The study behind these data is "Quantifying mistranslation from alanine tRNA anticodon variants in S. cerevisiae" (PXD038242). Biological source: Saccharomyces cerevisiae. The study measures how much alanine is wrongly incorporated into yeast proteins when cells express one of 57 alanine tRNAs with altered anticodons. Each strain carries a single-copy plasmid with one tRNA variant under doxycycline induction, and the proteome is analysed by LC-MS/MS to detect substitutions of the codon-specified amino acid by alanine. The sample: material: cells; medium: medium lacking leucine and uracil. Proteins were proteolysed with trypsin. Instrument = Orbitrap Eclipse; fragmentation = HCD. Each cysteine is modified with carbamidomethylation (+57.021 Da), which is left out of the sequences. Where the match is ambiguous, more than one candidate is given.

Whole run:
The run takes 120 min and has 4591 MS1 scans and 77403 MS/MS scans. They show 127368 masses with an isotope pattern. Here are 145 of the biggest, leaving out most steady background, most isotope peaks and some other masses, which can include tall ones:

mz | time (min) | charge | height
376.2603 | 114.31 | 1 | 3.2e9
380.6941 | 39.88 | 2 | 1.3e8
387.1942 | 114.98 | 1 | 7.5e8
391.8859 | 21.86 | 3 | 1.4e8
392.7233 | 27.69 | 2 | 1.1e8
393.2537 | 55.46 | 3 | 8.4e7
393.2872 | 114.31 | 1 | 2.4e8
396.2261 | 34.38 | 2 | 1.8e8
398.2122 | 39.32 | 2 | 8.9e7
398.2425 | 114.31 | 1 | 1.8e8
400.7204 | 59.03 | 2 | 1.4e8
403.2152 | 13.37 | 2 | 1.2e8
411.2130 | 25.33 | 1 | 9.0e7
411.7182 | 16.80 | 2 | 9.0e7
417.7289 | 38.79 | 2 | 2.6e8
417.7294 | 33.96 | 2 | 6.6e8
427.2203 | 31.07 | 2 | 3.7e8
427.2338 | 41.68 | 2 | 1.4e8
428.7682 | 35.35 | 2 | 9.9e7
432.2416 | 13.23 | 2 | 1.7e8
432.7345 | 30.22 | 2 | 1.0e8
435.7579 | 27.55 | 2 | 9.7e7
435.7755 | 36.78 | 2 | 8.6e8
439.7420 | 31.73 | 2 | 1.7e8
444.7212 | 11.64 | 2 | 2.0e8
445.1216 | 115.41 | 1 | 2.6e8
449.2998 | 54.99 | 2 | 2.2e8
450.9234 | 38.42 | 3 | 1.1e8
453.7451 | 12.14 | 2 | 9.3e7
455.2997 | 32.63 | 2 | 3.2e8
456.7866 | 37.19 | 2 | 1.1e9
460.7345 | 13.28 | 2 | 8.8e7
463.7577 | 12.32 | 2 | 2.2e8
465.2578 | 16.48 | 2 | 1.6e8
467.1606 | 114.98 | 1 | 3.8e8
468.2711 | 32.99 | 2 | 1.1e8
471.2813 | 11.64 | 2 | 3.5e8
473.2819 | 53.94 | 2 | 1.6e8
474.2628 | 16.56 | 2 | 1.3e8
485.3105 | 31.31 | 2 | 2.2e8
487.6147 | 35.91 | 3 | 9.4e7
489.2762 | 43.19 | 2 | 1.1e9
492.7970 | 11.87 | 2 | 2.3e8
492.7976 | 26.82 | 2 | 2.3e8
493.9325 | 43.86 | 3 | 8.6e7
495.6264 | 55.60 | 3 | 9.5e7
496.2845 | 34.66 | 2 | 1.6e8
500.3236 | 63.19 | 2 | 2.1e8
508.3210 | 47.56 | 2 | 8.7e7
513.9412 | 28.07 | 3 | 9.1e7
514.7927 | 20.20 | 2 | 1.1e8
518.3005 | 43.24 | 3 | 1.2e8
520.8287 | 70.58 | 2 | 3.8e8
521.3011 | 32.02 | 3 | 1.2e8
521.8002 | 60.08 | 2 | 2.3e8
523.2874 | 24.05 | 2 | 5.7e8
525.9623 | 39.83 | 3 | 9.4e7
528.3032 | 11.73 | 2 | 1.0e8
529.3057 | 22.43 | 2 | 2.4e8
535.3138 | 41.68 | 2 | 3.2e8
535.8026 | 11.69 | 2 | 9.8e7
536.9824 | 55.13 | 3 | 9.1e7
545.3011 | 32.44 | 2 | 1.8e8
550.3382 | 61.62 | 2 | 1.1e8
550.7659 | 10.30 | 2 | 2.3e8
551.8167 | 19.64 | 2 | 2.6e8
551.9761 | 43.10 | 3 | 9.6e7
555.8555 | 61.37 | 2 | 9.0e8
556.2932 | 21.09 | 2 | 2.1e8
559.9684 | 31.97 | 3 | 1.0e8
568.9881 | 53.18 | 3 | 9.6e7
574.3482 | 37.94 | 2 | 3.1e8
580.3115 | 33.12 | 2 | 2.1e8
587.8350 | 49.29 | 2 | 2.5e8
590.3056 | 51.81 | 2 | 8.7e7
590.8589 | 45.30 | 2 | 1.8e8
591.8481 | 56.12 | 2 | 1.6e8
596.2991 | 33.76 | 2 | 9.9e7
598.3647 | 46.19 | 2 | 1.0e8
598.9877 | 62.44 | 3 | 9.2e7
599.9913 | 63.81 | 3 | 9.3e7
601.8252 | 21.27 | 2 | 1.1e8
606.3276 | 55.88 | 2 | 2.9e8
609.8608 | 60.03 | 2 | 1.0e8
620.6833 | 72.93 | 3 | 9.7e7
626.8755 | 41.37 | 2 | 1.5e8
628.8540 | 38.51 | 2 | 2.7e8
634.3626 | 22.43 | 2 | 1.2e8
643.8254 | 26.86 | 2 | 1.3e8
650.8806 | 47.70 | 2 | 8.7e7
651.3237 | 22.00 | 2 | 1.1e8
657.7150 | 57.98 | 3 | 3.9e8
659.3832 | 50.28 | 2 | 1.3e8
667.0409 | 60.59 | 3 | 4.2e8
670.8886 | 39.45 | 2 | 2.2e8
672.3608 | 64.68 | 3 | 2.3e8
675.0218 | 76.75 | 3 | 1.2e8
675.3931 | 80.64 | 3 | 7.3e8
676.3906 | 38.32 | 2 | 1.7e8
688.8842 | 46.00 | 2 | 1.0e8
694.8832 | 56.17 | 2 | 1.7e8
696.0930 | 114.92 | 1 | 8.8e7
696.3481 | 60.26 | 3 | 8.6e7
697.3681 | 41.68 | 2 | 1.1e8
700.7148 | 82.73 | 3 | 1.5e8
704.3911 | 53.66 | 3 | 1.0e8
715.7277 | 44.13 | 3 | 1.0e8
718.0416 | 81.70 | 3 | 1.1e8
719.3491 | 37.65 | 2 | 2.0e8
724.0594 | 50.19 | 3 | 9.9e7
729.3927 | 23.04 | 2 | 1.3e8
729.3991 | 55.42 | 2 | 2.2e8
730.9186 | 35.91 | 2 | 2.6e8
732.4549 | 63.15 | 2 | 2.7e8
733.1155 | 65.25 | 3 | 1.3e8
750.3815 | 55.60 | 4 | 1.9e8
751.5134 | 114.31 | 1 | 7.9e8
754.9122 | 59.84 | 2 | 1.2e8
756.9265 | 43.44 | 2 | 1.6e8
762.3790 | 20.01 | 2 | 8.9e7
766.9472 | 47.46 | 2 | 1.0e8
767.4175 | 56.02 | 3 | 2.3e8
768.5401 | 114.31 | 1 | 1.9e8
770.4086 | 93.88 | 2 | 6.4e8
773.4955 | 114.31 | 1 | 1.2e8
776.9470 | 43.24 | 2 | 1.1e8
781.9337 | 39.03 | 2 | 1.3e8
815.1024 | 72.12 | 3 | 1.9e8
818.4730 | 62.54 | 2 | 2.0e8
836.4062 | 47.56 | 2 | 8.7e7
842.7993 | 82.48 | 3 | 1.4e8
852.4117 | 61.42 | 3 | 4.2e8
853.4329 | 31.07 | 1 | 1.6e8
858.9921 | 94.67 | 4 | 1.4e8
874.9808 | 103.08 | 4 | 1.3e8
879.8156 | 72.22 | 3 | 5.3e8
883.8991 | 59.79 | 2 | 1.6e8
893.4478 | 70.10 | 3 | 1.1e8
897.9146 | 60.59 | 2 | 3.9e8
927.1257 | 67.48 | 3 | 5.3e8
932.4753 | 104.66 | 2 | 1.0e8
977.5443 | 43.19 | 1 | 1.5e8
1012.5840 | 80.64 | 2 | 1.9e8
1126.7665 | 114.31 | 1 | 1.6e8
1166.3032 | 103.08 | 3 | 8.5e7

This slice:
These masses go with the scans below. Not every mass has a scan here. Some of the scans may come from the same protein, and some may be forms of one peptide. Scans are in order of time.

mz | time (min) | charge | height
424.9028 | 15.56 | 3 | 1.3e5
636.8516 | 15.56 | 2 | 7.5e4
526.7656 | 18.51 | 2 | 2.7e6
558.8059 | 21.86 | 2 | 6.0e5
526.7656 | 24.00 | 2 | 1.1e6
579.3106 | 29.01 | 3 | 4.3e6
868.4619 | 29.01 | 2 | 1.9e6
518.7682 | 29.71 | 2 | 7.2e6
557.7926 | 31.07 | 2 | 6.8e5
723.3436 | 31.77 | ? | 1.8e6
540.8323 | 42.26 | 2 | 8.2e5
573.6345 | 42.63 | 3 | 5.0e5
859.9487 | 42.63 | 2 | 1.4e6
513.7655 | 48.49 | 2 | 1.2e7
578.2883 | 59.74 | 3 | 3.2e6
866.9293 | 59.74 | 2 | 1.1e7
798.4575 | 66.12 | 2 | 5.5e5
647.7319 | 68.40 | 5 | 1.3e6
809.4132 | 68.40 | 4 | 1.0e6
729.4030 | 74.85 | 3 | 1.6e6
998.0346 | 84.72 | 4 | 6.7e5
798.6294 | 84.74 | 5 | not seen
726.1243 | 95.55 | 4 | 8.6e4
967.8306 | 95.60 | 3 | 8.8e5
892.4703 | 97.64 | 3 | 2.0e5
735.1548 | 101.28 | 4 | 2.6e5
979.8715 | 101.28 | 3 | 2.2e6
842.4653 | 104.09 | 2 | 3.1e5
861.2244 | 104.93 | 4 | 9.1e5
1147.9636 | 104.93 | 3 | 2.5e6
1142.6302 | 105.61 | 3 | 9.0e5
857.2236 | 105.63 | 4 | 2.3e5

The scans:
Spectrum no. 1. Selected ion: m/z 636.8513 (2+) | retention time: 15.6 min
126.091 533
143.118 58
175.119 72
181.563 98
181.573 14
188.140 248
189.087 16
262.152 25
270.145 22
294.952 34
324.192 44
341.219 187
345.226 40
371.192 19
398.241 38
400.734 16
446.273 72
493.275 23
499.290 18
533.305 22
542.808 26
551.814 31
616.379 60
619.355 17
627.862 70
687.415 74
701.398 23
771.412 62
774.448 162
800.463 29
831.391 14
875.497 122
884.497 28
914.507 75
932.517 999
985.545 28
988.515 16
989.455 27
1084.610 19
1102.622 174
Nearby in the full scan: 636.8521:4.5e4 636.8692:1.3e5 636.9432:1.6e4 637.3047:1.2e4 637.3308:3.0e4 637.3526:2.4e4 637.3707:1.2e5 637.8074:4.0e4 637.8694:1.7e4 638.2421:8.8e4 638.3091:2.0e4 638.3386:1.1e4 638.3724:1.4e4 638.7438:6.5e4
Suggested sequence: STVTITHSK[Acetyl]TR - 90%
Labelled peaks:
* 126.09 = immonium K(ac)-NH3
* 143.12 = immonium K(ac)
* 175.12 = y1+
* 189.09 = b2+
* 270.15 = b3-H2O+
* 371.19 = b4-H2O+
* 446.27 = y3+
* 493.28 = y8++
* 533.31 = y4+
* 542.81 = y9++
* 771.41 = y6+
* 884.50 = y7+
* 985.55 = y8+
* 1084.61 = y9+

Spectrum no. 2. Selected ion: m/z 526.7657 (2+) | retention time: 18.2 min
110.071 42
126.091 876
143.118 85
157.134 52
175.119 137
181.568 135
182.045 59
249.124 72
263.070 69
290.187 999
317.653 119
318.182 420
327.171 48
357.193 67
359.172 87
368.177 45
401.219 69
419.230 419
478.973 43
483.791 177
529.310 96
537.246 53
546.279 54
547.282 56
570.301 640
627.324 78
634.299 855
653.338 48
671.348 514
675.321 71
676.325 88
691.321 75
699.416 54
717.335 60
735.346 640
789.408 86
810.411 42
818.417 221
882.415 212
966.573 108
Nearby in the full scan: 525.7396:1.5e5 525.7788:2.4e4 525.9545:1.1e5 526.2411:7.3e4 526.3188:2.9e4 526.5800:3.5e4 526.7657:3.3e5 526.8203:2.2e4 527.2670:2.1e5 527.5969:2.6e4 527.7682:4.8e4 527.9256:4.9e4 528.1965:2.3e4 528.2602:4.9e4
Suggested sequence: K[Acetyl]FTPSM[Oxidation]QR - 99%
Labelled peaks:
* 126.09 = immonium K(ac)-NH3
* 143.12 = a1+
* 175.12 = y1+
* 249.12 = internal FT
* 290.19 = a2+
* 317.65 = y5++
* 318.18 = b2+
* 359.17 = y6-H2O++
* 368.18 = y6++
* 401.22 = b3-H2O+
* 419.23 = b3+
* 537.25 = y4+
* 570.30 = y5-CH4SO+
* 634.30 = y5+
* 671.35 = y6-CH4SO+
* 717.34 = y6-H2O+
* 735.35 = y6+
* 818.42 = y7-CH4SO+
* 882.42 = y7+

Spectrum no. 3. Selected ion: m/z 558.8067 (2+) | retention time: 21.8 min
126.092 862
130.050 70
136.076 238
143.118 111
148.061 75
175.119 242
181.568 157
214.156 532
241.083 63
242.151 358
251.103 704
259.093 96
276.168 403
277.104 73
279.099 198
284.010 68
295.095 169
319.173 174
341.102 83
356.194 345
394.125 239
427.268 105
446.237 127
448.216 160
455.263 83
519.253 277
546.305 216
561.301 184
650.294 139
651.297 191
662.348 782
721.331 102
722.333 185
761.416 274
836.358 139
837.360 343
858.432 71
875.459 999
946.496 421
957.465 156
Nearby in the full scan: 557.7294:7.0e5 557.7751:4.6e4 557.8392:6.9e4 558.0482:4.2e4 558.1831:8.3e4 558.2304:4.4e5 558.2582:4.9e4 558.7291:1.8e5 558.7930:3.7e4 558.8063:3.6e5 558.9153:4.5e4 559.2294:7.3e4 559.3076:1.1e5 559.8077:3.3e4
Suggested sequence: K[Acetyl]ANVTIEGSR - 99%
Labelled peaks:
* 126.09 = immonium K(ac)-NH3
* 143.12 = a1+
* 175.12 = y1+
* 214.16 = a2+
* 242.15 = b2+
* 319.17 = y3+
* 356.19 = b3+
* 427.27 = a4+
* 448.22 = y4+
* 455.26 = b4+
* 561.30 = y5+
* 662.35 = y6+
* 761.42 = y7+
* 858.43 = y8-NH3+
* 875.46 = y8+
* 946.50 = y9+

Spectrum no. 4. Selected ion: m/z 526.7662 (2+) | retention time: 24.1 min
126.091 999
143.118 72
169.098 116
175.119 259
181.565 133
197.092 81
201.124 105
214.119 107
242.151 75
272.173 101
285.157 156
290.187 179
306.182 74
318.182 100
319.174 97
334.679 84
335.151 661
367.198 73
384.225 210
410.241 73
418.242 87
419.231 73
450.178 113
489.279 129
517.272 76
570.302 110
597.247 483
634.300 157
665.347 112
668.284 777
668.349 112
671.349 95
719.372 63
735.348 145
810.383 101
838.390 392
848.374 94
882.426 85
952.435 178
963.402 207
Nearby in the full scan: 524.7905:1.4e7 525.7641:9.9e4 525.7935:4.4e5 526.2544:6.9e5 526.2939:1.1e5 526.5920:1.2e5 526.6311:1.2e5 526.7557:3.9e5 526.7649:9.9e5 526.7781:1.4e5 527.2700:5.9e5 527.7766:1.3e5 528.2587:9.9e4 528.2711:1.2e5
Same precursor as scan 2, but 6 min later. The peaks in common include that scan's b2+, b3+, y1+, y5+, y6+ and y7+.
Suggested sequence: K[Acetyl]FTPSM[Oxidation]QR - 90%
Labelled peaks:
* 126.09 = immonium K(ac)-NH3
* 143.12 = a1+
* 175.12 = y1+
* 290.19 = a2+
* 318.18 = b2+
* 419.23 = b3+
* 570.30 = y5-CH4SO+
* 634.30 = y5+
* 671.35 = y6-CH4SO+
* 735.35 = y6+
* 882.43 = y7+

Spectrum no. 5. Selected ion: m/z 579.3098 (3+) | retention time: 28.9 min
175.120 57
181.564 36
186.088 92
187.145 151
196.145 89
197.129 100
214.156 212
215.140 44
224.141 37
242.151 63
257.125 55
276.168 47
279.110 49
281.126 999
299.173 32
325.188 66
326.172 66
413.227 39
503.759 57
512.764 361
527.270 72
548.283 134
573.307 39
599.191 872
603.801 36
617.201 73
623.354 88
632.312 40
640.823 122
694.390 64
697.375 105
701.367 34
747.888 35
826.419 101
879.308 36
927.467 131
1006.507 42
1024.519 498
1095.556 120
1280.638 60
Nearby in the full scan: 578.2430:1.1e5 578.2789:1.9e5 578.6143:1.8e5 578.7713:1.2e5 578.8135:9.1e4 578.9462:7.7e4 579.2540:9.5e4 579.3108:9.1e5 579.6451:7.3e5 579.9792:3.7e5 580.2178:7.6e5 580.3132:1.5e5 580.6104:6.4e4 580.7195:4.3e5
Suggested sequence: QITIGQAPTEK[Acetyl]NHTR - 99%
Labelled peaks:
* 175.12 = y1+
* 186.09 = internal GQ
* 187.15 = internal IT-CO
* 197.13 = internal IT-H2O
* 214.16 = a2+
* 215.14 = internal IT
* 224.14 = b2-H2O+
* 242.15 = b2+
* 257.13 = internal GQA
* 276.17 = y2+
* 299.17 = internal IGQ
* 325.19 = b3-H2O+
* 326.17 = b3-NH3+
* 413.23 = y3+
* 503.76 = y8-H2O++
* 512.76 = y8++
* 527.27 = y4+
* 548.28 = y9++
* 573.31 = precursor-H2O+++
* 603.80 = y10-NH3++
* 623.35 = b6-H2O+
* 632.31 = y11-NH3++
* 640.82 = y11++
* 694.39 = b7-H2O+
* 697.38 = y5+
* 747.89 = y13++
* 826.42 = y6+
* 927.47 = y7+
* 1006.51 = y8-H2O+
* 1024.52 = y8+
* 1095.56 = y9+
* 1280.64 = y11+

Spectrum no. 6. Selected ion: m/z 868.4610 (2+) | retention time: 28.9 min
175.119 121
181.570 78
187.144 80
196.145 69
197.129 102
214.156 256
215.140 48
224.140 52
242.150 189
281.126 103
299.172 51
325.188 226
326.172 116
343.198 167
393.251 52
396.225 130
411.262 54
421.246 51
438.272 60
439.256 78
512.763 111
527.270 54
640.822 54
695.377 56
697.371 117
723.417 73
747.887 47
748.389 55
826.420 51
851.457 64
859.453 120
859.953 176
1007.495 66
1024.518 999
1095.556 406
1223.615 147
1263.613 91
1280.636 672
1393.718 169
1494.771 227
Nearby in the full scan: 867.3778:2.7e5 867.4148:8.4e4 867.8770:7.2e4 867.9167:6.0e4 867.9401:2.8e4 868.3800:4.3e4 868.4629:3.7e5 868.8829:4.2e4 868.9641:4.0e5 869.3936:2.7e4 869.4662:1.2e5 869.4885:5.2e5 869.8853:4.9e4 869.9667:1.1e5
The same neutral mass as scan 5, at another charge and at about the same time. Recurring here: that scan's y5+, y6+, y8+, y8++, y9+, y11+, y11++ and y13++.
Suggested sequence: QITIGQAPTEK[Acetyl]NHTR - 99%
Labelled peaks:
* 175.12 = y1+
* 187.14 = internal IT-CO
* 197.13 = internal IT-H2O
* 214.16 = a2+
* 215.14 = internal IT
* 224.14 = b2-H2O+
* 242.15 = b2+
* 299.17 = internal IGQ
* 325.19 = b3-H2O+
* 326.17 = b3-NH3+
* 343.20 = b3+
* 438.27 = b4-H2O+
* 439.26 = b4-NH3+
* 512.76 = y8++
* 527.27 = y4+
* 640.82 = y11++
* 695.38 = b7-NH3+
* 697.37 = y5+
* 747.89 = y13++
* 748.39 = y13++ M+1
* 826.42 = y6+
* 859.45 = precursor-H2O++
* 859.95 = precursor-NH3++
* 1007.50 = y8-NH3+
* 1024.52 = y8+
* 1095.56 = y9+
* 1223.62 = y10+
* 1263.61 = y11-NH3+
* 1280.64 = y11+
* 1393.72 = y12+
* 1494.77 = y13+

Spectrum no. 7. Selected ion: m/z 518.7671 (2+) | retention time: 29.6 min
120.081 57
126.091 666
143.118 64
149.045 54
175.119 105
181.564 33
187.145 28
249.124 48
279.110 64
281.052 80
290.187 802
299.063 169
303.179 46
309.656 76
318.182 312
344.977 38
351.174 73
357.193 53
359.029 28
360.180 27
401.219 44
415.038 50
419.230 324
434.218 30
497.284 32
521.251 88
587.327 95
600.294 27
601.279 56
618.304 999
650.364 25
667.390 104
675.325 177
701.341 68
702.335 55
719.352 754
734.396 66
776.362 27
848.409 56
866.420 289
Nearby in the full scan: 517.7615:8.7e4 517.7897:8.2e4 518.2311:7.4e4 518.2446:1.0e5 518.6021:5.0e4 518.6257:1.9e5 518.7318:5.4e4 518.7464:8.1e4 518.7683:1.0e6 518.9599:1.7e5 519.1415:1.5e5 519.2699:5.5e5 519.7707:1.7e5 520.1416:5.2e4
Against scan 2, this peptide measures about 16.00 Da lighter. Recurring here: that scan's b2+, b3+ and y1+. Moved by the same mass, divided by the ion's charge: that scan's y4+ to 521.25, y5+ to 618.30, y5++ to 309.66, y6+ to 719.35, y6++ to 360.18.
Suggested sequence: K[Acetyl]FTPSMQR - 99%
Labelled peaks:
* 120.08 = immonium F
* 126.09 = immonium K(ac)-NH3
* 143.12 = a1+
* 175.12 = y1+
* 249.12 = internal FT
* 290.19 = a2+
* 303.18 = y2+
* 309.66 = y5++
* 318.18 = b2+
* 351.17 = y6-H2O++
* 360.18 = y6++
* 401.22 = b3-H2O+
* 419.23 = b3+
* 434.22 = y3+
* 521.25 = y4+
* 600.29 = y5-H2O+
* 601.28 = y5-NH3+
* 618.30 = y5+
* 701.34 = y6-H2O+
* 719.35 = y6+
* 848.41 = y7-H2O+
* 866.42 = y7+

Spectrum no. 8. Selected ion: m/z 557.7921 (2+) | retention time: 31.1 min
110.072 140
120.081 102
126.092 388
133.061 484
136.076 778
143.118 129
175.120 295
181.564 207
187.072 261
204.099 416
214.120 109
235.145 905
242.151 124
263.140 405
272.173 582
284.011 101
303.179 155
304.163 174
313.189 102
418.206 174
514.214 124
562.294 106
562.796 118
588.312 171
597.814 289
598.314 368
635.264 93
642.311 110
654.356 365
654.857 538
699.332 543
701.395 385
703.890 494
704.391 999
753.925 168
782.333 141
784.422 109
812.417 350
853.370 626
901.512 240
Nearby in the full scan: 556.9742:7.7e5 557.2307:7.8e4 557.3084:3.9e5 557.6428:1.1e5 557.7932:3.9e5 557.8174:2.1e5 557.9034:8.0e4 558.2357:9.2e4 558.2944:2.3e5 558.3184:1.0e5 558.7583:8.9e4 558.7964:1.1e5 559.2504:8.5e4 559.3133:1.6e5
Suggested sequence: K[Acetyl]AAEEAGIVAN - 99%
Labelled peaks:
* 126.09 = immonium K(ac)-NH3
* 133.06 = y1+
* 143.12 = a1+
* 187.07 = y2-NH3+
* 204.10 = y2+
* 242.15 = b2+
* 313.19 = b3+
* 642.31 = b6+
* 699.33 = b7+
* 784.42 = a8+
* 812.42 = b8+

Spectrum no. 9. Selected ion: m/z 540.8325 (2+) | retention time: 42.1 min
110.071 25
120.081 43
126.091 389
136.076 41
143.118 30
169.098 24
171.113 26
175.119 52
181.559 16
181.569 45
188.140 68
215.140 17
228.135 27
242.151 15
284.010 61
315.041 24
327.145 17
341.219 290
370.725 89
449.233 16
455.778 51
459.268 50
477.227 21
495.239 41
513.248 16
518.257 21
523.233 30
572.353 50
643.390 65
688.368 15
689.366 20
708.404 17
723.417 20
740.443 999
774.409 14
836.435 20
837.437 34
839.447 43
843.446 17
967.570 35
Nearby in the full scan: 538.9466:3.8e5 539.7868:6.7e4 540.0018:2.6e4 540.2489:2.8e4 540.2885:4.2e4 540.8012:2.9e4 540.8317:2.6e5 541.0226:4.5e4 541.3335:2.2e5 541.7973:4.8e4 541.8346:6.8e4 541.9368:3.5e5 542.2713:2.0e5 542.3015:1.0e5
Suggested sequence: LGK[Acetyl]PAIANVR - 99%
Labelled peaks:
* 126.09 = immonium K(ac)-NH3
* 143.12 = a2+
* 169.10 = internal PA
* 171.11 = b2+
* 175.12 = y1+
* 228.14 = internal GK[Acetyl]
* 341.22 = b3+
* 370.73 = y7++
* 455.78 = y8++
* 459.27 = y4+
* 572.35 = y5+
* 643.39 = y6+
* 723.42 = y7-NH3+
* 740.44 = y7+
* 967.57 = y9+

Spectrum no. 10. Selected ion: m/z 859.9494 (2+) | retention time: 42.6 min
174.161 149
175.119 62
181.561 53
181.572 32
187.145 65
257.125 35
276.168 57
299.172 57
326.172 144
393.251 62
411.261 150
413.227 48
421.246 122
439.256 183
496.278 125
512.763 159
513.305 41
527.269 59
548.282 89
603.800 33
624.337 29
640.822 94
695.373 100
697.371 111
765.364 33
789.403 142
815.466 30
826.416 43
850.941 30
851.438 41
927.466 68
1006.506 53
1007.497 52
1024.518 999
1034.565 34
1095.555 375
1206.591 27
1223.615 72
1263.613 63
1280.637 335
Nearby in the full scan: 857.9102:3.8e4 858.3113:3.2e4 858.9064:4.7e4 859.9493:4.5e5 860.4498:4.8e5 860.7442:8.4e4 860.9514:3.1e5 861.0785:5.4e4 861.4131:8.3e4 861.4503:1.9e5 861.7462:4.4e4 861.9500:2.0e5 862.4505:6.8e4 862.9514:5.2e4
Against scan 6, this peptide measures about 17.02 Da lighter. Shared peaks include that scan's y5+, y6+, y8+, y8++, y9+, y10+, y11+ and y11++. Moved by the same mass: that scan's b3+ to 326.17.
Suggested sequence: [Gln->pyro-Glu]-QITIGQAPTEK[Acetyl]NHTR - 99%
Labelled peaks:
* 175.12 = y1+
* 257.13 = internal GQA
* 276.17 = y2+
* 299.17 = internal IGQ
* 326.17 = b3+
* 411.26 = a4+
* 413.23 = y3+
* 421.25 = b4-H2O+
* 439.26 = b4+
* 496.28 = b5+
* 512.76 = y8++
* 527.27 = y4+
* 548.28 = y9++
* 603.80 = y10-NH3++
* 624.34 = b6+
* 640.82 = y11++
* 695.37 = b7+
* 697.37 = y5+
* 826.42 = y6+
* 850.94 = precursor-H2O++
* 851.44 = precursor-NH3++
* 927.47 = y7+
* 1006.51 = y8-H2O+
* 1007.50 = y8-NH3+
* 1024.52 = y8+
* 1095.56 = y9+
* 1206.59 = y10-NH3+
* 1223.62 = y10+
* 1263.61 = y11-NH3+
* 1280.64 = y11+

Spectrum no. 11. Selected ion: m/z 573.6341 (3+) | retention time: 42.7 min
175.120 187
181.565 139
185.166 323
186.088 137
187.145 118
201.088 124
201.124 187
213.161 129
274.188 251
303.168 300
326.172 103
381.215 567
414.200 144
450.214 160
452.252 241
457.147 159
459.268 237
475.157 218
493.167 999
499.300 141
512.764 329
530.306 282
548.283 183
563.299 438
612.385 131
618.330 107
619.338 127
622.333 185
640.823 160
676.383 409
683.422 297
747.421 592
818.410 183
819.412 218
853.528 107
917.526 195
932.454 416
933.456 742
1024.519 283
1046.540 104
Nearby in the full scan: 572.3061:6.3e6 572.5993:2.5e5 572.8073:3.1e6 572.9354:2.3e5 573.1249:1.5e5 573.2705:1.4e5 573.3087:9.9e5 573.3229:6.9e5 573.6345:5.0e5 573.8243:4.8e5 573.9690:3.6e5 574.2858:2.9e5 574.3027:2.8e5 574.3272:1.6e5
The same neutral mass as scan 10, in a different charge state and at about the same time. The peaks in common include scan 10's b3+, y1+, y8+, y8++, y9++ and y11++.
Suggested sequence: [Gln->pyro-Glu]-QITIGQAPTEK[Acetyl]NHTR - 90%
Labelled peaks:
* 175.12 = y1+
* 326.17 = b3+
* 512.76 = y8++
* 548.28 = y9++
* 640.82 = y11++
* 1024.52 = y8+

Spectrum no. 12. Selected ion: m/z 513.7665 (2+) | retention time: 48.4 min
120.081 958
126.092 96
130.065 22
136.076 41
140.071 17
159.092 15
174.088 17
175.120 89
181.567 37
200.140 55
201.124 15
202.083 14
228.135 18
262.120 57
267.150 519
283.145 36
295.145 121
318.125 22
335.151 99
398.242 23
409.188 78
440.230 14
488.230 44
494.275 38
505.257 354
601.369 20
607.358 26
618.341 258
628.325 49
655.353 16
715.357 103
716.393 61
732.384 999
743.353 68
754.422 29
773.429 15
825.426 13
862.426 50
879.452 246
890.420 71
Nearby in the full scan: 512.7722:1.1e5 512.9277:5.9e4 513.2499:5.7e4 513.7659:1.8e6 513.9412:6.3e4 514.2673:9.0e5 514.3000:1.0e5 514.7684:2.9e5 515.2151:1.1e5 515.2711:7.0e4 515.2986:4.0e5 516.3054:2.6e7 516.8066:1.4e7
Suggested sequence: FFNIK[Acetyl]CR - 99%
Labelled peaks:
* 120.08 = immonium F
* 126.09 = immonium K(ac)-NH3
* 175.12 = y1+
* 200.14 = internal NI-CO
* 228.14 = internal NI
* 262.12 = internal FN
* 267.15 = a2+
* 295.15 = b2+
* 318.13 = y2-NH3+
* 335.15 = y2+
* 398.24 = internal NIK[Acetyl]
* 409.19 = b3+
* 440.23 = y6++
* 488.23 = y3-NH3+
* 505.26 = y3+
* 618.34 = y4+
* 715.36 = y5-NH3+
* 732.38 = y5+
* 862.43 = y6-NH3+
* 879.45 = y6+

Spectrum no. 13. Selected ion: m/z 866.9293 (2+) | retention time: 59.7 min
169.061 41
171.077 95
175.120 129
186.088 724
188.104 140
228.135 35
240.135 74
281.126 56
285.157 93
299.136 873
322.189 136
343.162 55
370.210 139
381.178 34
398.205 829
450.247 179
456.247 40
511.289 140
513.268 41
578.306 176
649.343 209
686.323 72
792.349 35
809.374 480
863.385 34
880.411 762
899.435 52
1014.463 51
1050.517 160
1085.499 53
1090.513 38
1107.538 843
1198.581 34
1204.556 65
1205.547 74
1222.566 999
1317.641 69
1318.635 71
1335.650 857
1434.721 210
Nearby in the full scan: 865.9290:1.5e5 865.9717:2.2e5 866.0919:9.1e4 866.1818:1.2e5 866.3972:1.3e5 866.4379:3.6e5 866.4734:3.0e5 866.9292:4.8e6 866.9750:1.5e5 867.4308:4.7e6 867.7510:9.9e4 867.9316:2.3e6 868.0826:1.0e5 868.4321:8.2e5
Suggested sequence: [Acetyl]-AGQVLDGK[Acetyl]ACAQQFR - 99%
Labelled peaks:
* 171.08 = b2+
* 175.12 = y1+
* 186.09 = internal GQ
* 228.14 = internal QV
* 281.13 = b3-H2O+
* 285.16 = internal GQV
* 299.14 = b3+
* 322.19 = y2+
* 343.16 = internal DGK[Acetyl]
* 370.21 = a4+
* 381.18 = b4-NH3+
* 398.21 = b4+
* 450.25 = y3+
* 456.25 = internal QVLD
* 511.29 = b5+
* 578.31 = y4+
* 649.34 = y5+
* 792.35 = y6-NH3+
* 809.37 = y6+
* 863.39 = y7-NH3+
* 880.41 = y7+
* 1050.52 = y8+
* 1090.51 = y9-NH3+
* 1107.54 = y9+
* 1204.56 = y10-H2O+
* 1205.55 = y10-NH3+
* 1222.57 = y10+
* 1317.64 = y11-H2O+
* 1318.64 = y11-NH3+
* 1335.65 = y11+
* 1434.72 = y12+

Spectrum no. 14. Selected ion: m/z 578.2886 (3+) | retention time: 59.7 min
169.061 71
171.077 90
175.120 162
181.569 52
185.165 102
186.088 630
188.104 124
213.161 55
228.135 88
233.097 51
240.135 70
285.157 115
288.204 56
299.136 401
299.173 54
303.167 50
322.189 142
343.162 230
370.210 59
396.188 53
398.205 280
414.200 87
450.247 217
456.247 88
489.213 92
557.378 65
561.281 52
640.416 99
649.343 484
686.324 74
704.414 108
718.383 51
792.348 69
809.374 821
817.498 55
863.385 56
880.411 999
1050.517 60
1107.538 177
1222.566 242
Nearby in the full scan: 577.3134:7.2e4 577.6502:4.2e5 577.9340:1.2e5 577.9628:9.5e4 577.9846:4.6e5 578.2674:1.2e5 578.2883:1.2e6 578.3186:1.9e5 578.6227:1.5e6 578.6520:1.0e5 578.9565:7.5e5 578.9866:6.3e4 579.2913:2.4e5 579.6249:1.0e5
The same neutral mass as scan 13, at another charge and at about the same time. The peaks in common include that scan's y2+, y3+, y5+, y6+, y7+, y8+, y9+ and y10+.
Suggested sequence: [Acetyl]-AGQVLDGK[Acetyl]ACAQQFR - 99%
Labelled peaks:
* 171.08 = b2+
* 175.12 = y1+
* 185.17 = internal VL-CO
* 186.09 = internal GQ
* 213.16 = internal VL
* 228.14 = internal QV
* 285.16 = internal GQV
* 299.14 = b3+
* 299.17 = internal GK[Acetyl]A
* 322.19 = y2+
* 343.16 = internal DGK[Acetyl]
* 370.21 = a4+
* 398.21 = b4+
* 414.20 = internal DGK[Acetyl]A
* 450.25 = y3+
* 456.25 = internal QVLD
* 561.28 = y4-NH3+
* 649.34 = y5+
* 792.35 = y6-NH3+
* 809.37 = y6+
* 863.39 = y7-NH3+
* 880.41 = y7+
* 1050.52 = y8+
* 1107.54 = y9+
* 1222.57 = y10+

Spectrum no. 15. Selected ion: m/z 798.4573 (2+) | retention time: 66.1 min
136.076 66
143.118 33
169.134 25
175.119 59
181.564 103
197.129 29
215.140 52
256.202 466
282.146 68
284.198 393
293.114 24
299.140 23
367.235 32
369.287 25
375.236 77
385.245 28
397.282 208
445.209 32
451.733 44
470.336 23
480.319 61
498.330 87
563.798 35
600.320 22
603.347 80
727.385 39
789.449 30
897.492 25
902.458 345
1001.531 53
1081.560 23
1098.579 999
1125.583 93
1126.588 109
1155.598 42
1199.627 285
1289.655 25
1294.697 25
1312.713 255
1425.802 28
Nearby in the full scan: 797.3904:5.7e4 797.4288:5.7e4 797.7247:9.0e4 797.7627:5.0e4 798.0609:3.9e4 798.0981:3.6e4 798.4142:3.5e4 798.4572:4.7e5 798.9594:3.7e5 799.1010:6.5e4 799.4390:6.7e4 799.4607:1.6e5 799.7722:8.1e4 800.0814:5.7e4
Suggested sequence: K[Acetyl]LLTPVPSDIDISR - 99%
Labelled peaks:
* 143.12 = a1+
* 169.13 = internal PV-CO
* 175.12 = y1+
* 197.13 = internal PV
* 215.14 = internal LT
* 256.20 = a2+
* 284.20 = b2+
* 369.29 = a3+
* 375.24 = y3+
* 397.28 = b3+
* 451.73 = y8++
* 470.34 = a4+
* 480.32 = b4-H2O+
* 498.33 = b4+
* 600.32 = y11++
* 603.35 = y5+
* 789.45 = precursor-H2O++
* 902.46 = y8+
* 1001.53 = y9+
* 1081.56 = y10-NH3+
* 1098.58 = y10+
* 1199.63 = y11+
* 1294.70 = y12-H2O+
* 1312.71 = y12+
* 1425.80 = y13+

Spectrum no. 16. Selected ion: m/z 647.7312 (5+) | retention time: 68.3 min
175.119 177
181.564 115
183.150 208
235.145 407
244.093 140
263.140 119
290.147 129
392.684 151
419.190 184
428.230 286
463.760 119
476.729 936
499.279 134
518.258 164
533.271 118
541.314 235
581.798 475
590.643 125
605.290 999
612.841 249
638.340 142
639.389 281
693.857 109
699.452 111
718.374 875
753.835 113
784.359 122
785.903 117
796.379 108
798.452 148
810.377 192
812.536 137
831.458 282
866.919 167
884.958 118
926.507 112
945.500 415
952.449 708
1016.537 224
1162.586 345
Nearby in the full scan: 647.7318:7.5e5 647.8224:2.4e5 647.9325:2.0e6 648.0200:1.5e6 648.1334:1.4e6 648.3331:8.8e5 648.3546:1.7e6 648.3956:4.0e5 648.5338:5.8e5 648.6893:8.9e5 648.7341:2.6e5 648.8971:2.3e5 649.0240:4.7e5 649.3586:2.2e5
Suggested sequence: YVDQLNEDPHTHGIIVQLPLPAHLDEDR - 90%
Labelled peaks:
* 175.12 = y1+
* 235.15 = a2+
* 244.09 = internal DQ
* 263.14 = b2+
* 290.15 = y2+
* 392.68 = y6++
* 419.19 = y3+
* 476.73 = y8++
* 533.27 = y9++
* 581.80 = y10++
* 638.34 = y11++
* 693.86 = y12-NH3++
* 753.84 = b13++
* 784.36 = y6+
* 810.38 = b14++
* 866.92 = b15++
* 952.45 = y8+
* 1162.59 = y10+

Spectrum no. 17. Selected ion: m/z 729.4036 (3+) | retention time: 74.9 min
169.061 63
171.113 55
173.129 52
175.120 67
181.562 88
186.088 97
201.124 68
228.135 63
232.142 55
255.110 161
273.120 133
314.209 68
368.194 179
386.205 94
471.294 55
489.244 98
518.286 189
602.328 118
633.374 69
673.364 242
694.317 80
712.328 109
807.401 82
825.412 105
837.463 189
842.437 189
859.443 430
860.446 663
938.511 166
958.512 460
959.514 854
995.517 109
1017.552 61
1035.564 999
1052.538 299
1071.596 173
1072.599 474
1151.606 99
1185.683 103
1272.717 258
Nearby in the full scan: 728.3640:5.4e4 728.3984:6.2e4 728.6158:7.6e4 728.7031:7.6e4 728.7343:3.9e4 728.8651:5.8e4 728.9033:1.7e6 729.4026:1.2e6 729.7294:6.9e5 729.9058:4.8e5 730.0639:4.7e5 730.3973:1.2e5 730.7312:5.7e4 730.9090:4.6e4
Suggested sequence: SLSHDATLK[Acetyl]GVPTGFTFPIR - 90%
Labelled peaks:
* 173.13 = a2+
* 175.12 = y1+
* 201.12 = b2+
* 518.29 = y9++
* 633.37 = y5+
* 694.32 = b7-H2O+
* 712.33 = b7+
* 807.40 = b8-H2O+
* 825.41 = b8+
* 837.46 = y7+
* 938.51 = y8+
* 995.52 = b9+
* 1017.55 = y9-H2O+
* 1035.56 = y9+
* 1052.54 = b10+
* 1151.61 = b11+

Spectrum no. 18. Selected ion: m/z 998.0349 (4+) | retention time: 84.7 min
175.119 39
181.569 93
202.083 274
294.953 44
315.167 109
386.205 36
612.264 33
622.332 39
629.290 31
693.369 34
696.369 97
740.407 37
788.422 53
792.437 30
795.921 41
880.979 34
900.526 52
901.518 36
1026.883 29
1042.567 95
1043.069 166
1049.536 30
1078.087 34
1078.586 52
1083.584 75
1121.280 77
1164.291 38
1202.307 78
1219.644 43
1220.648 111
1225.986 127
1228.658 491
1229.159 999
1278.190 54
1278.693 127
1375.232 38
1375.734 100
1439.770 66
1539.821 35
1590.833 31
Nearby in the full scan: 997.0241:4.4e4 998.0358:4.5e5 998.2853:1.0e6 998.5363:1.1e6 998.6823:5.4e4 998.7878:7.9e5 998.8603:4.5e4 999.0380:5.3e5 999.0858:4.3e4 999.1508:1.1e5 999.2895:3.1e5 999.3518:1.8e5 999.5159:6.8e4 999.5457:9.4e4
Suggested sequence: SNIANEIK[Acetyl]SIQGHVPGFAPNLAIIQVGNRPDSATYVR - 90%
Labelled peaks:
* 175.12 = y1+
* 202.08 = b2+
* 315.17 = b3+
* 386.21 = b4+
* 612.26 = b6-NH3+
* 629.29 = b6+
* 696.37 = y6+
* 788.42 = y14++
* 1042.57 = y19++
* 1043.07 = y19++ M+1
* 1078.09 = y20++
* 1078.59 = y20++ M+1
* 1219.64 = y23-H2O++
* 1228.66 = y23++
* 1229.16 = y23++ M+1
* 1278.19 = y24++
* 1278.69 = y24++ M+1
* 1375.23 = y26++
* 1375.73 = y26++ M+1

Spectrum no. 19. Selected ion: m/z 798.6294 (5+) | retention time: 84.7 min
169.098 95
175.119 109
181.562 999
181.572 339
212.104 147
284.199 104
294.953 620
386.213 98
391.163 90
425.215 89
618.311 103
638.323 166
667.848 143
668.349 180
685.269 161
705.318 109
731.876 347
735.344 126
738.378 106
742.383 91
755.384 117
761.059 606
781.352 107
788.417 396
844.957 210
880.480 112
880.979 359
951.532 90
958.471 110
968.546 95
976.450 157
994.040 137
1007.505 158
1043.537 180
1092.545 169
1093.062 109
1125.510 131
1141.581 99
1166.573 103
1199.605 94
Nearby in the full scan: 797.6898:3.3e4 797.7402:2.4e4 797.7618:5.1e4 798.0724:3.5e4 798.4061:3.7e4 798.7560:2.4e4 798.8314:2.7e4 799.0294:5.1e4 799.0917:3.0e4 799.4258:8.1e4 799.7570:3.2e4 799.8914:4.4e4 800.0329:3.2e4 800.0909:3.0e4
Suggested sequence: SNIANEIK[Acetyl]SIQGHVPGFAPNLAIIQVGNRPDSATYVR - 90%
Labelled peaks:
* 175.12 = y1+
* 618.31 = y11++
* 667.85 = y12++
* 668.35 = b19+++
* 731.88 = y13++
* 742.38 = b7+
* 788.42 = y14++
* 844.96 = y15++
* 880.48 = y16++
* 994.04 = y18++

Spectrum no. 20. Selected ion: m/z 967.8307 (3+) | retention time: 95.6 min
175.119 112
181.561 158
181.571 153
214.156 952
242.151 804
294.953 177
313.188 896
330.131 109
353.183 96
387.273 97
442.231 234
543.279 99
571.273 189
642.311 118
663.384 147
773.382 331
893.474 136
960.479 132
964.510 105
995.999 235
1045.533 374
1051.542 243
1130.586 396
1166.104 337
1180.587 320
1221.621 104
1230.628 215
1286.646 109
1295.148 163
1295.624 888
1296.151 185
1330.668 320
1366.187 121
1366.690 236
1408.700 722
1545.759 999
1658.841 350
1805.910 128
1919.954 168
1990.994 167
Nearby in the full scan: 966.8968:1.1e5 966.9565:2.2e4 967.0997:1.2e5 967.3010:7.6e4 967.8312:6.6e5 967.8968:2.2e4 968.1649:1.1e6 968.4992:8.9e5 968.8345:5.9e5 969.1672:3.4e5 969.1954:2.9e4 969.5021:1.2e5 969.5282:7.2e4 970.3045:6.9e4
Compared with scan 8, this peptide measures about 1786.90 Da heavier. Recurring here: scan 8's b2+, b3+ and b6+. Moved by the same mass: scan 8's y1+ to 1919.95 (y16+ here), y2+ to 1990.99 (y17+ here).
Suggested sequence: K[Acetyl]AAEEAGIVANFIHLDESATEFEVLR - 99%
Labelled peaks:
* 175.12 = y1+
* 214.16 = a2+
* 242.15 = b2+
* 313.19 = b3+
* 330.13 = internal AEE
* 387.27 = y3+
* 442.23 = b4+
* 543.28 = a5+
* 571.27 = b5+
* 642.31 = b6+
* 663.38 = y5+
* 773.38 = y13++
* 893.47 = y7+
* 960.48 = y16++
* 964.51 = y8+
* 996.00 = y17++
* 1045.53 = y18++
* 1051.54 = y9+
* 1130.59 = y20++
* 1166.10 = y21++
* 1180.59 = y10+
* 1221.62 = y22-H2O++
* 1230.63 = y22++
* 1286.65 = y23-NH3++
* 1295.15 = y23++
* 1295.62 = y11+
* 1330.67 = y24++
* 1366.19 = y25++
* 1366.69 = y25++ M+1
* 1408.70 = y12+
* 1545.76 = y13+
* 1658.84 = y14+
* 1805.91 = y15+
* 1919.95 = y16+
* 1990.99 = y17+

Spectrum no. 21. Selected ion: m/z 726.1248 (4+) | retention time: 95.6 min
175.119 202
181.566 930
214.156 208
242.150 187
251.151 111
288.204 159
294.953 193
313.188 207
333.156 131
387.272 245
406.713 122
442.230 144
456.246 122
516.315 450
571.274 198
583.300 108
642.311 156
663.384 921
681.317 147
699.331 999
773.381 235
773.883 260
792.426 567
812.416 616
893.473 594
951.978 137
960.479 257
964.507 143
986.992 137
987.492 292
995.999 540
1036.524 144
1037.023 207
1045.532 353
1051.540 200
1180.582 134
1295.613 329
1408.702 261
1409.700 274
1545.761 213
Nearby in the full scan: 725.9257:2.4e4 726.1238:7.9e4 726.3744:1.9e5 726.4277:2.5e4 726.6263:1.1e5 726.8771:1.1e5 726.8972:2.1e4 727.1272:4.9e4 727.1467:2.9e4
The same neutral mass as scan 20, in a different charge state and at about the same time. A modification may sit on another residue here, which would move the fragments between the two sites. Recurring here: scan 20's y10+, y11+, y12+, y13+, y13++, y16++, y17++ and y18++.
Suggested sequence: [Acetyl]-KAAEEAGIVANFIHLDESATEFEVLR - 55% or K[Acetyl]AAEEAGIVANFIHLDESATEFEVLR - 45%
Labelled peaks (top candidate):
* 175.12 = y1+
* 214.16 = a2+
* 242.15 = b2+
* 251.15 = internal IH
* 288.20 = y2+
* 313.19 = b3+
* 333.16 = internal ANF
* 387.27 = y3+
* 406.71 = b8++
* 442.23 = b4+
* 456.25 = b9++
* 516.32 = y4+
* 571.27 = b5+
* 642.31 = b6+
* 663.38 = y5+
* 681.32 = b7-H2O+
* 699.33 = b7+
* 773.38 = y13++
* 773.88 = y13++ M+1
* 792.43 = y6+
* 812.42 = b8+
* 893.47 = y7+
* 960.48 = y16++
* 964.51 = y8+
* 986.99 = y17-H2O++
* 987.49 = y17-NH3++
* 996.00 = y17++
* 1036.52 = y18-H2O++
* 1037.02 = y18-NH3++
* 1045.53 = y18++
* 1051.54 = y9+
* 1180.58 = y10+
* 1295.61 = y11+
* 1408.70 = y12+
* 1409.70 = y12+ M+1
* 1545.76 = y13+

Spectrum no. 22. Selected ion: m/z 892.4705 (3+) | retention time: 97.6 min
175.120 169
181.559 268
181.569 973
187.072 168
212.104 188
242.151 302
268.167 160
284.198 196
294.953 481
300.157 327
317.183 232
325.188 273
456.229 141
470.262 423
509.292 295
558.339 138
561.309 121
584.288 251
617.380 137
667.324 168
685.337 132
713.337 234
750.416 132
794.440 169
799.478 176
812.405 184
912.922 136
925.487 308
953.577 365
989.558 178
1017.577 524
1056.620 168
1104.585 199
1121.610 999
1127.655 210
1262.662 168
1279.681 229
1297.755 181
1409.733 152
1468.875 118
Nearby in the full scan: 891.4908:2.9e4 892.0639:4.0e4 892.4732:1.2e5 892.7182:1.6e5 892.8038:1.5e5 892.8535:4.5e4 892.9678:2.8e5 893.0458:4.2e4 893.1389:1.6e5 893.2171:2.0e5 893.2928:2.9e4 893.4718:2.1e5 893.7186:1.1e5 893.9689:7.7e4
Suggested sequence: DAIK[Acetyl]PNLMQTLEGTPVLVHAGPFAN - 90%
Labelled peaks:
* 187.07 = b2+
* 300.16 = b3+
* 325.19 = internal PNL
* 456.23 = internal PNLM
* 470.26 = b4+
* 561.31 = y11++
* 584.29 = internal PNLMQ
* 617.38 = internal PVLVHA
* 685.34 = internal PNLMQT
* 713.34 = y7+
* 794.44 = b7+
* 812.41 = y8+
* 925.49 = b8+
* 1104.59 = y11-NH3+
* 1121.61 = y11+
* 1262.66 = y13-NH3+
* 1279.68 = y13+

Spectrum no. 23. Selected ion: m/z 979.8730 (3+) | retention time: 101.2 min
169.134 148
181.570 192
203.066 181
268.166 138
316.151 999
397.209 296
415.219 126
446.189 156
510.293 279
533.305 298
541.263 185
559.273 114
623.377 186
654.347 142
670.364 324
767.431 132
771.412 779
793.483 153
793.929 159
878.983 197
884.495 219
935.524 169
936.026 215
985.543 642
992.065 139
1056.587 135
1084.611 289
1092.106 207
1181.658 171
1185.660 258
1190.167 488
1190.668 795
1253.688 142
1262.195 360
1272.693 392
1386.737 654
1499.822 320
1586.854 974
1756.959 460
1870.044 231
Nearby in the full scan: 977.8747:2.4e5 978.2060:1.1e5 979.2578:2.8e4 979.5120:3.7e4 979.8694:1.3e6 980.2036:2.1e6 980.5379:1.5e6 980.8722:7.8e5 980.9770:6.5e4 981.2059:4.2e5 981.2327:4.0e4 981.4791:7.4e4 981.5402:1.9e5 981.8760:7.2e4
Against scan 1, this peptide measures about 1664.91 Da heavier. The peaks in common include scan 1's y4+, y6+, y7+, y8+ and y9+.
Suggested sequence: SDIVGSPVAELLK[Acetyl]SLNSTVTITHSK[Acetyl]TR - 90%
Labelled peaks:
* 203.07 = b2+
* 268.17 = internal PVA
* 316.15 = b3+
* 397.21 = b4-H2O+
* 415.22 = b4+
* 510.29 = internal PVAEL
* 533.31 = y4+
* 541.26 = b6-H2O+
* 559.27 = b6+
* 623.38 = internal PVAELL
* 670.36 = y5+
* 767.43 = b15-H2O++
* 771.41 = y6+
* 793.93 = y14++
* 878.98 = y15++
* 884.50 = y7+
* 935.52 = y16++
* 936.03 = y16++ M+1
* 985.54 = y8+
* 992.07 = y17++
* 1056.59 = y18++
* 1084.61 = y9+
* 1092.11 = y19++
* 1185.66 = y10+
* 1190.17 = y21++
* 1190.67 = y21++ M+1
* 1253.69 = y23-NH3++
* 1262.20 = y23++
* 1272.69 = y11+
* 1386.74 = y12+
* 1499.82 = y13+
* 1586.85 = y14+
* 1756.96 = y15+
* 1870.04 = y16+

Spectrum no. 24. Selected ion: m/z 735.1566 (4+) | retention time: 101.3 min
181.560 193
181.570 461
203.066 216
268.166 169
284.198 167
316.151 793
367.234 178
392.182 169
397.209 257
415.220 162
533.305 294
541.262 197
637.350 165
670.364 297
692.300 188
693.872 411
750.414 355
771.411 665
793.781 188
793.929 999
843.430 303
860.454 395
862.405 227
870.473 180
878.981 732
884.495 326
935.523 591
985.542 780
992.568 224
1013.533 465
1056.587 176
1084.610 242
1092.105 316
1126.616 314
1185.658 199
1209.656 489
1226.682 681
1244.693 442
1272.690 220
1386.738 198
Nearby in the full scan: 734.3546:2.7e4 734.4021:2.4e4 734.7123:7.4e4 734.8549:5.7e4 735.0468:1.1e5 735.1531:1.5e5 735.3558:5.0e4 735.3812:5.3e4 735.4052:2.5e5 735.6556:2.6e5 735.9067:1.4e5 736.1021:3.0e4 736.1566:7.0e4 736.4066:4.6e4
Same neutral mass as scan 23, at another charge and at about the same time. Shared peaks include that scan's y10+, y11+, y12+, y14++, y15++, y16++, y18++ and y19++.
Suggested sequence: SDIVGSPVAELLK[Acetyl]SLNSTVTITHSK[Acetyl]TR - 90%
Labelled peaks:
* 203.07 = b2+
* 268.17 = internal PVA
* 284.20 = internal LK[Acetyl]
* 316.15 = b3+
* 397.21 = b4-H2O+
* 415.22 = b4+
* 533.31 = y4+
* 541.26 = b6-H2O+
* 670.36 = y5+
* 693.87 = y12++
* 750.41 = y13++
* 771.41 = y6+
* 793.78 = y21+++
* 793.93 = y14++
* 870.47 = y15-NH3++
* 878.98 = y15++
* 884.50 = y7+
* 935.52 = y16++
* 985.54 = y8+
* 1056.59 = y18++
* 1084.61 = y9+
* 1092.11 = y19++
* 1185.66 = y10+
* 1272.69 = y11+
* 1386.74 = y12+

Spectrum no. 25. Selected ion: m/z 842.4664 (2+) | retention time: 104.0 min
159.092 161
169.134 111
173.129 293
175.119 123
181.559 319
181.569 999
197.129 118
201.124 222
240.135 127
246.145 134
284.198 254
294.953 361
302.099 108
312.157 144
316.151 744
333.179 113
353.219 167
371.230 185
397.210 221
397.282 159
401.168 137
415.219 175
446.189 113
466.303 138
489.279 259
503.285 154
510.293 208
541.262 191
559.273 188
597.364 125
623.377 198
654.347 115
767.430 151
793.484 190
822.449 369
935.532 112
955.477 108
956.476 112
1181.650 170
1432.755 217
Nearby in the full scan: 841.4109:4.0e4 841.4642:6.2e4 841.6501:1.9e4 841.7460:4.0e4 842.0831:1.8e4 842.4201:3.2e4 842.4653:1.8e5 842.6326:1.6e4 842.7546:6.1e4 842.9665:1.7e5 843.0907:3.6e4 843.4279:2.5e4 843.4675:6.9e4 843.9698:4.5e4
Compared with scan 23, this peptide measures about 1253.68 Da lighter. The peaks in common include that scan's b3+, b4+ and b6+. Moved by the same mass: that scan's y13+ to 246.15 (y2+ here), y14+ to 333.18 (y3+ here), y15+ to 503.29 (y4+ here).
Suggested sequence: SDIVGSPVAELLK[Acetyl]SLN - 90%
Labelled peaks:
* 246.15 = y2+
* 316.15 = b3+
* 333.18 = y3+
* 353.22 = internal LK[Acetyl]S-H2O
* 371.23 = internal LK[Acetyl]S
* 397.21 = b4-H2O+
* 397.28 = internal LLK[Acetyl]
* 415.22 = b4+
* 503.29 = y4+
* 510.29 = internal PVAEL
* 541.26 = b6-H2O+
* 559.27 = b6+
* 623.38 = internal PVAELL
* 767.43 = b15-H2O++
* 955.48 = b10+
* 956.48 = b10+ M+1
* 1181.65 = b12+

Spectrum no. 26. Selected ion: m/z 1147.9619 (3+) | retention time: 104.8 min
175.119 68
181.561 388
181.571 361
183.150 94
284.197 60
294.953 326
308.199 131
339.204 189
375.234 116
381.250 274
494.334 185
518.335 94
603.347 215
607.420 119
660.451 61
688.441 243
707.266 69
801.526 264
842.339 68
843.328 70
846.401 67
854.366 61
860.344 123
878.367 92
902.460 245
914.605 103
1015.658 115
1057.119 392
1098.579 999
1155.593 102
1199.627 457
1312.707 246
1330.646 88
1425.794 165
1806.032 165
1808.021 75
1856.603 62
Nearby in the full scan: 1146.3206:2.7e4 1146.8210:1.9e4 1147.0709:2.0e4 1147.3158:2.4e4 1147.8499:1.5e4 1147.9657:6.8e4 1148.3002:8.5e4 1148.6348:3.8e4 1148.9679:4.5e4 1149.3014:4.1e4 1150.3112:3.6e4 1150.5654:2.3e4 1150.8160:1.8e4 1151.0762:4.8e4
Suggested sequence: QM[Oxidation]EESSK[Acetyl]PLQIPPLPLK[Acetyl]LLTPVPSDIDISR - 40%
Labelled peaks:
* 175.12 = y1+
* 284.20 = internal LK[Acetyl]
* 308.20 = internal IPP
* 339.20 = internal PLQ
* 375.23 = y3+
* 381.25 = internal K[Acetyl]PL
* 494.33 = internal LPLK[Acetyl]
* 518.34 = internal PPLPL
* 603.35 = y5+
* 607.42 = internal PLK[Acetyl]LL
* 688.44 = internal PPLPLK[Acetyl]
* 860.34 = b7-H2O+
* 902.46 = y8+
* 1057.12 = y19++
* 1098.58 = y10+
* 1199.63 = y11+
* 1312.71 = y12+
* 1425.79 = y13+
* 1806.03 = y16+

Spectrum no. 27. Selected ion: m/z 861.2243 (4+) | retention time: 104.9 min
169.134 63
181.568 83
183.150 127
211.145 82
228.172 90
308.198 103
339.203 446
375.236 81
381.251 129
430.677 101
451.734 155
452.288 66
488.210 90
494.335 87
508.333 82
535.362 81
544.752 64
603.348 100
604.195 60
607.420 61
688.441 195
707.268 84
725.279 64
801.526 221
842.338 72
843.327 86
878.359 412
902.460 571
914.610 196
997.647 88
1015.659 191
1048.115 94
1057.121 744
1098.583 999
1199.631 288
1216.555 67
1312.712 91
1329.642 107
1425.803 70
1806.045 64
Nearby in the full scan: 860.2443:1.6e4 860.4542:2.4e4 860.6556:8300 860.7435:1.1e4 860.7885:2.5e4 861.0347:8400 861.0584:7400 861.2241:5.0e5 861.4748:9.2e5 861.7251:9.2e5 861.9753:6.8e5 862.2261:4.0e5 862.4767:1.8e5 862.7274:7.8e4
Suggested sequence: QM[Oxidation]EESSK[Acetyl]PLQIPPLPLK[Acetyl]LLTPVPSDIDISR - 35%
Labelled peaks:
* 183.15 = internal PL-CO
* 211.15 = internal PL
* 308.20 = internal IPP
* 339.20 = internal PLQ
* 375.24 = y3+
* 381.25 = internal K[Acetyl]PL
* 430.68 = b7-H2O++
* 451.73 = y8++
* 452.29 = internal PLQI
* 488.21 = b8++
* 494.34 = internal LPLK[Acetyl]
* 544.75 = b9++
* 603.35 = y5+
* 604.20 = b5-NH3+
* 607.42 = internal PLK[Acetyl]LL
* 688.44 = internal PPLPLK[Acetyl]
* 878.36 = b7+
* 902.46 = y8+
* 1048.12 = y19-H2O++
* 1057.12 = y19++
* 1098.58 = y10+
* 1199.63 = y11+
* 1216.56 = b10+
* 1312.71 = y12+
* 1329.64 = b11+
* 1425.80 = y13+
* 1806.05 = y16+

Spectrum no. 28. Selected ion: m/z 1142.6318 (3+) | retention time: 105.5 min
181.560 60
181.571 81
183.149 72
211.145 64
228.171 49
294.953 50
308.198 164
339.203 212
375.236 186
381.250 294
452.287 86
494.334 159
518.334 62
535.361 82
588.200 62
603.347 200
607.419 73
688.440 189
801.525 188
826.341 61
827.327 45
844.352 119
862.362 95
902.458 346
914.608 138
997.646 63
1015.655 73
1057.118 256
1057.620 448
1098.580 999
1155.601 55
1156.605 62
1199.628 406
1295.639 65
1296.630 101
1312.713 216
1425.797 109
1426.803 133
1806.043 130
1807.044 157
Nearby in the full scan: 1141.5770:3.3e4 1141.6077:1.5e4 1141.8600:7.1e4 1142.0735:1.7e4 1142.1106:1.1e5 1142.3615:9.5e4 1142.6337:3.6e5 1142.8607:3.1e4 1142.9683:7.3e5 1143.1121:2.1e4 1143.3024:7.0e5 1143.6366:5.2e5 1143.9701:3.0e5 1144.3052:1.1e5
Suggested sequence: QMEESSK[Acetyl]PLQIPPLPLK[Acetyl]LLTPVPSDIDISR - 40%
Labelled peaks:
* 183.15 = internal PL-CO
* 211.15 = internal PL
* 308.20 = internal IPP
* 339.20 = internal PLQ
* 375.24 = y3+
* 381.25 = internal K[Acetyl]PL
* 452.29 = internal PLQI
* 494.33 = internal LPLK[Acetyl]
* 518.33 = internal PPLPL
* 588.20 = b5-NH3+
* 603.35 = y5+
* 607.42 = internal PLK[Acetyl]LL
* 688.44 = internal PPLPLK[Acetyl]
* 844.35 = b7-H2O+
* 862.36 = b7+
* 902.46 = y8+
* 1057.12 = y19++
* 1057.62 = y19++ M+1
* 1098.58 = y10+
* 1199.63 = y11+
* 1295.64 = b11-H2O+
* 1312.71 = y12+
* 1425.80 = y13+
* 1426.80 = y13+ M+1
* 1806.04 = y16+
* 1807.04 = y16+ M+1

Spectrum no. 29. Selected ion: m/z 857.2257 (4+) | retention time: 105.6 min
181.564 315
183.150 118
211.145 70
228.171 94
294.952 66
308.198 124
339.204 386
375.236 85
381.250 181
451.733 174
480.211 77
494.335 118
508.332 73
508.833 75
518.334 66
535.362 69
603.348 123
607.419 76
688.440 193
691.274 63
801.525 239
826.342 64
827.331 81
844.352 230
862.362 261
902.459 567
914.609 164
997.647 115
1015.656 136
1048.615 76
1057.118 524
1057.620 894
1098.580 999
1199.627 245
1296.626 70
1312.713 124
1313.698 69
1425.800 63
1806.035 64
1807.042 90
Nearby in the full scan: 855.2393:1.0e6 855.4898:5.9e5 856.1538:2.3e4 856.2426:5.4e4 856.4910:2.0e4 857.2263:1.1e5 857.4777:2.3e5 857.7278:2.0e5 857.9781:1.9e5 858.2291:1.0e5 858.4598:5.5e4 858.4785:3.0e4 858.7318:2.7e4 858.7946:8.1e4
Suggested sequence: QMEESSK[Acetyl]PLQIPPLPLK[Acetyl]LLTPVPSDIDISR - 40%
Labelled peaks:
* 183.15 = internal PL-CO
* 211.15 = internal PL
* 308.20 = internal IPP
* 339.20 = internal PLQ
* 375.24 = y3+
* 381.25 = internal K[Acetyl]PL
* 451.73 = y8++
* 480.21 = b8++
* 494.34 = internal LPLK[Acetyl]
* 518.33 = internal PPLPL
* 603.35 = y5+
* 607.42 = internal PLK[Acetyl]LL
* 688.44 = internal PPLPLK[Acetyl]
* 844.35 = b7-H2O+
* 862.36 = b7+
* 902.46 = y8+
* 1048.62 = y19-NH3++
* 1057.12 = y19++
* 1057.62 = y19++ M+1
* 1098.58 = y10+
* 1199.63 = y11+
* 1296.63 = b11-NH3+
* 1312.71 = y12+
* 1425.80 = y13+
* 1806.04 = y16+
* 1807.04 = y16+ M+1

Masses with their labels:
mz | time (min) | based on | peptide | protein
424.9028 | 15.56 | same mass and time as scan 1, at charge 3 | STVTITHSK[Acetyl]TR | ADE3
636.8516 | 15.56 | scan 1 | STVTITHSK[Acetyl]TR | ADE3
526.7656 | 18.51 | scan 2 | K[Acetyl]FTPSM[Oxidation]QR | ADE3 (or a close relative)
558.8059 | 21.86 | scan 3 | K[Acetyl]ANVTIEGSR | ADE3
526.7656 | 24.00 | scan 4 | K[Acetyl]FTPSM[Oxidation]QR | ADE3 (or a close relative)
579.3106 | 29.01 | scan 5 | QITIGQAPTEK[Acetyl]NHTR | ADE3
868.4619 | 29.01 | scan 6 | QITIGQAPTEK[Acetyl]NHTR | ADE3
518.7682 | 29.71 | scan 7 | K[Acetyl]FTPSMQR | ADE3 (or a close relative)
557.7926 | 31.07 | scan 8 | K[Acetyl]AAEEAGIVAN | ADE3
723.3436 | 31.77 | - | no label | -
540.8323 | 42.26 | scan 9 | LGK[Acetyl]PAIANVR | ADE3
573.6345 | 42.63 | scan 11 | [Gln->pyro-Glu]-QITIGQAPTEK[Acetyl]NHTR | ADE3
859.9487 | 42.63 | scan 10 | [Gln->pyro-Glu]-QITIGQAPTEK[Acetyl]NHTR | ADE3
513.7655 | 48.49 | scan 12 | FFNIK[Acetyl]CR | ADE3
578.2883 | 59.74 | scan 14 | [Acetyl]-AGQVLDGK[Acetyl]ACAQQFR | ADE3
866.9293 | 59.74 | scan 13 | [Acetyl]-AGQVLDGK[Acetyl]ACAQQFR | ADE3
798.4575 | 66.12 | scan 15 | K[Acetyl]LLTPVPSDIDISR | ADE3
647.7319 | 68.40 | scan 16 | YVDQLNEDPHTHGIIVQLPLPAHLDEDR | ADE3
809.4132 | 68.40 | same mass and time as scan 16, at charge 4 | YVDQLNEDPHTHGIIVQLPLPAHLDEDR | ADE3
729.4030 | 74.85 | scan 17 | SLSHDATLK[Acetyl]GVPTGFTFPIR | ADE3
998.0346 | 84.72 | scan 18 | SNIANEIK[Acetyl]SIQGHVPGFAPNLAIIQVGNRPDSATYVR | ADE3
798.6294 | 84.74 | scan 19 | SNIANEIK[Acetyl]SIQGHVPGFAPNLAIIQVGNRPDSATYVR | ADE3
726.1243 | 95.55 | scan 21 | [Acetyl]-KAAEEAGIVANFIHLDESATEFEVLR (site uncertain) | ADE3
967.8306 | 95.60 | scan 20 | K[Acetyl]AAEEAGIVANFIHLDESATEFEVLR | ADE3
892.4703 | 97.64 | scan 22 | DAIK[Acetyl]PNLMQTLEGTPVLVHAGPFAN | ADE3
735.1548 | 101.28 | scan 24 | SDIVGSPVAELLK[Acetyl]SLNSTVTITHSK[Acetyl]TR | ADE3
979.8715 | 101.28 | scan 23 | SDIVGSPVAELLK[Acetyl]SLNSTVTITHSK[Acetyl]TR | ADE3
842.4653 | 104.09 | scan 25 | SDIVGSPVAELLK[Acetyl]SLN | ADE3
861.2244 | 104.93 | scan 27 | QM[Oxidation]EESSK[Acetyl]PLQIPPLPLK[Acetyl]LLTPVPSDIDISR (only a guess) | ADE3, if the peptide is right
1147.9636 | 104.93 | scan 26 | QM[Oxidation]EESSK[Acetyl]PLQIPPLPLK[Acetyl]LLTPVPSDIDISR (only a guess) | ADE3, if the peptide is right
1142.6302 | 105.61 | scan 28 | QMEESSK[Acetyl]PLQIPPLPLK[Acetyl]LLTPVPSDIDISR (only a guess) | ADE3, if the peptide is right
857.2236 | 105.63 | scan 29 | QMEESSK[Acetyl]PLQIPPLPLK[Acetyl]LLTPVPSDIDISR (only a guess) | ADE3, if the peptide is right

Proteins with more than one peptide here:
- Scans 1, 2, 3, 4, 5, 6, 7, 8, 9, 10, 11, 12, 13, 14, 15, 16, 17, 18, 19, 20, 21, 22, 23, 24 and 25: 16 peptides of C-1-tetrahydrofolate synthase, cytoplasmic (ADE3, P07245). These scans cover residues 2-53, 57-110, 155-164, 171-197, 315-328, 405-414, 493-500, 548-562, 622-646, 692-698 and 882-901 of its 946 residues. 1 of the peptides could also come from a close relative. Scans 26, 27, 28 and 29 may belong here too.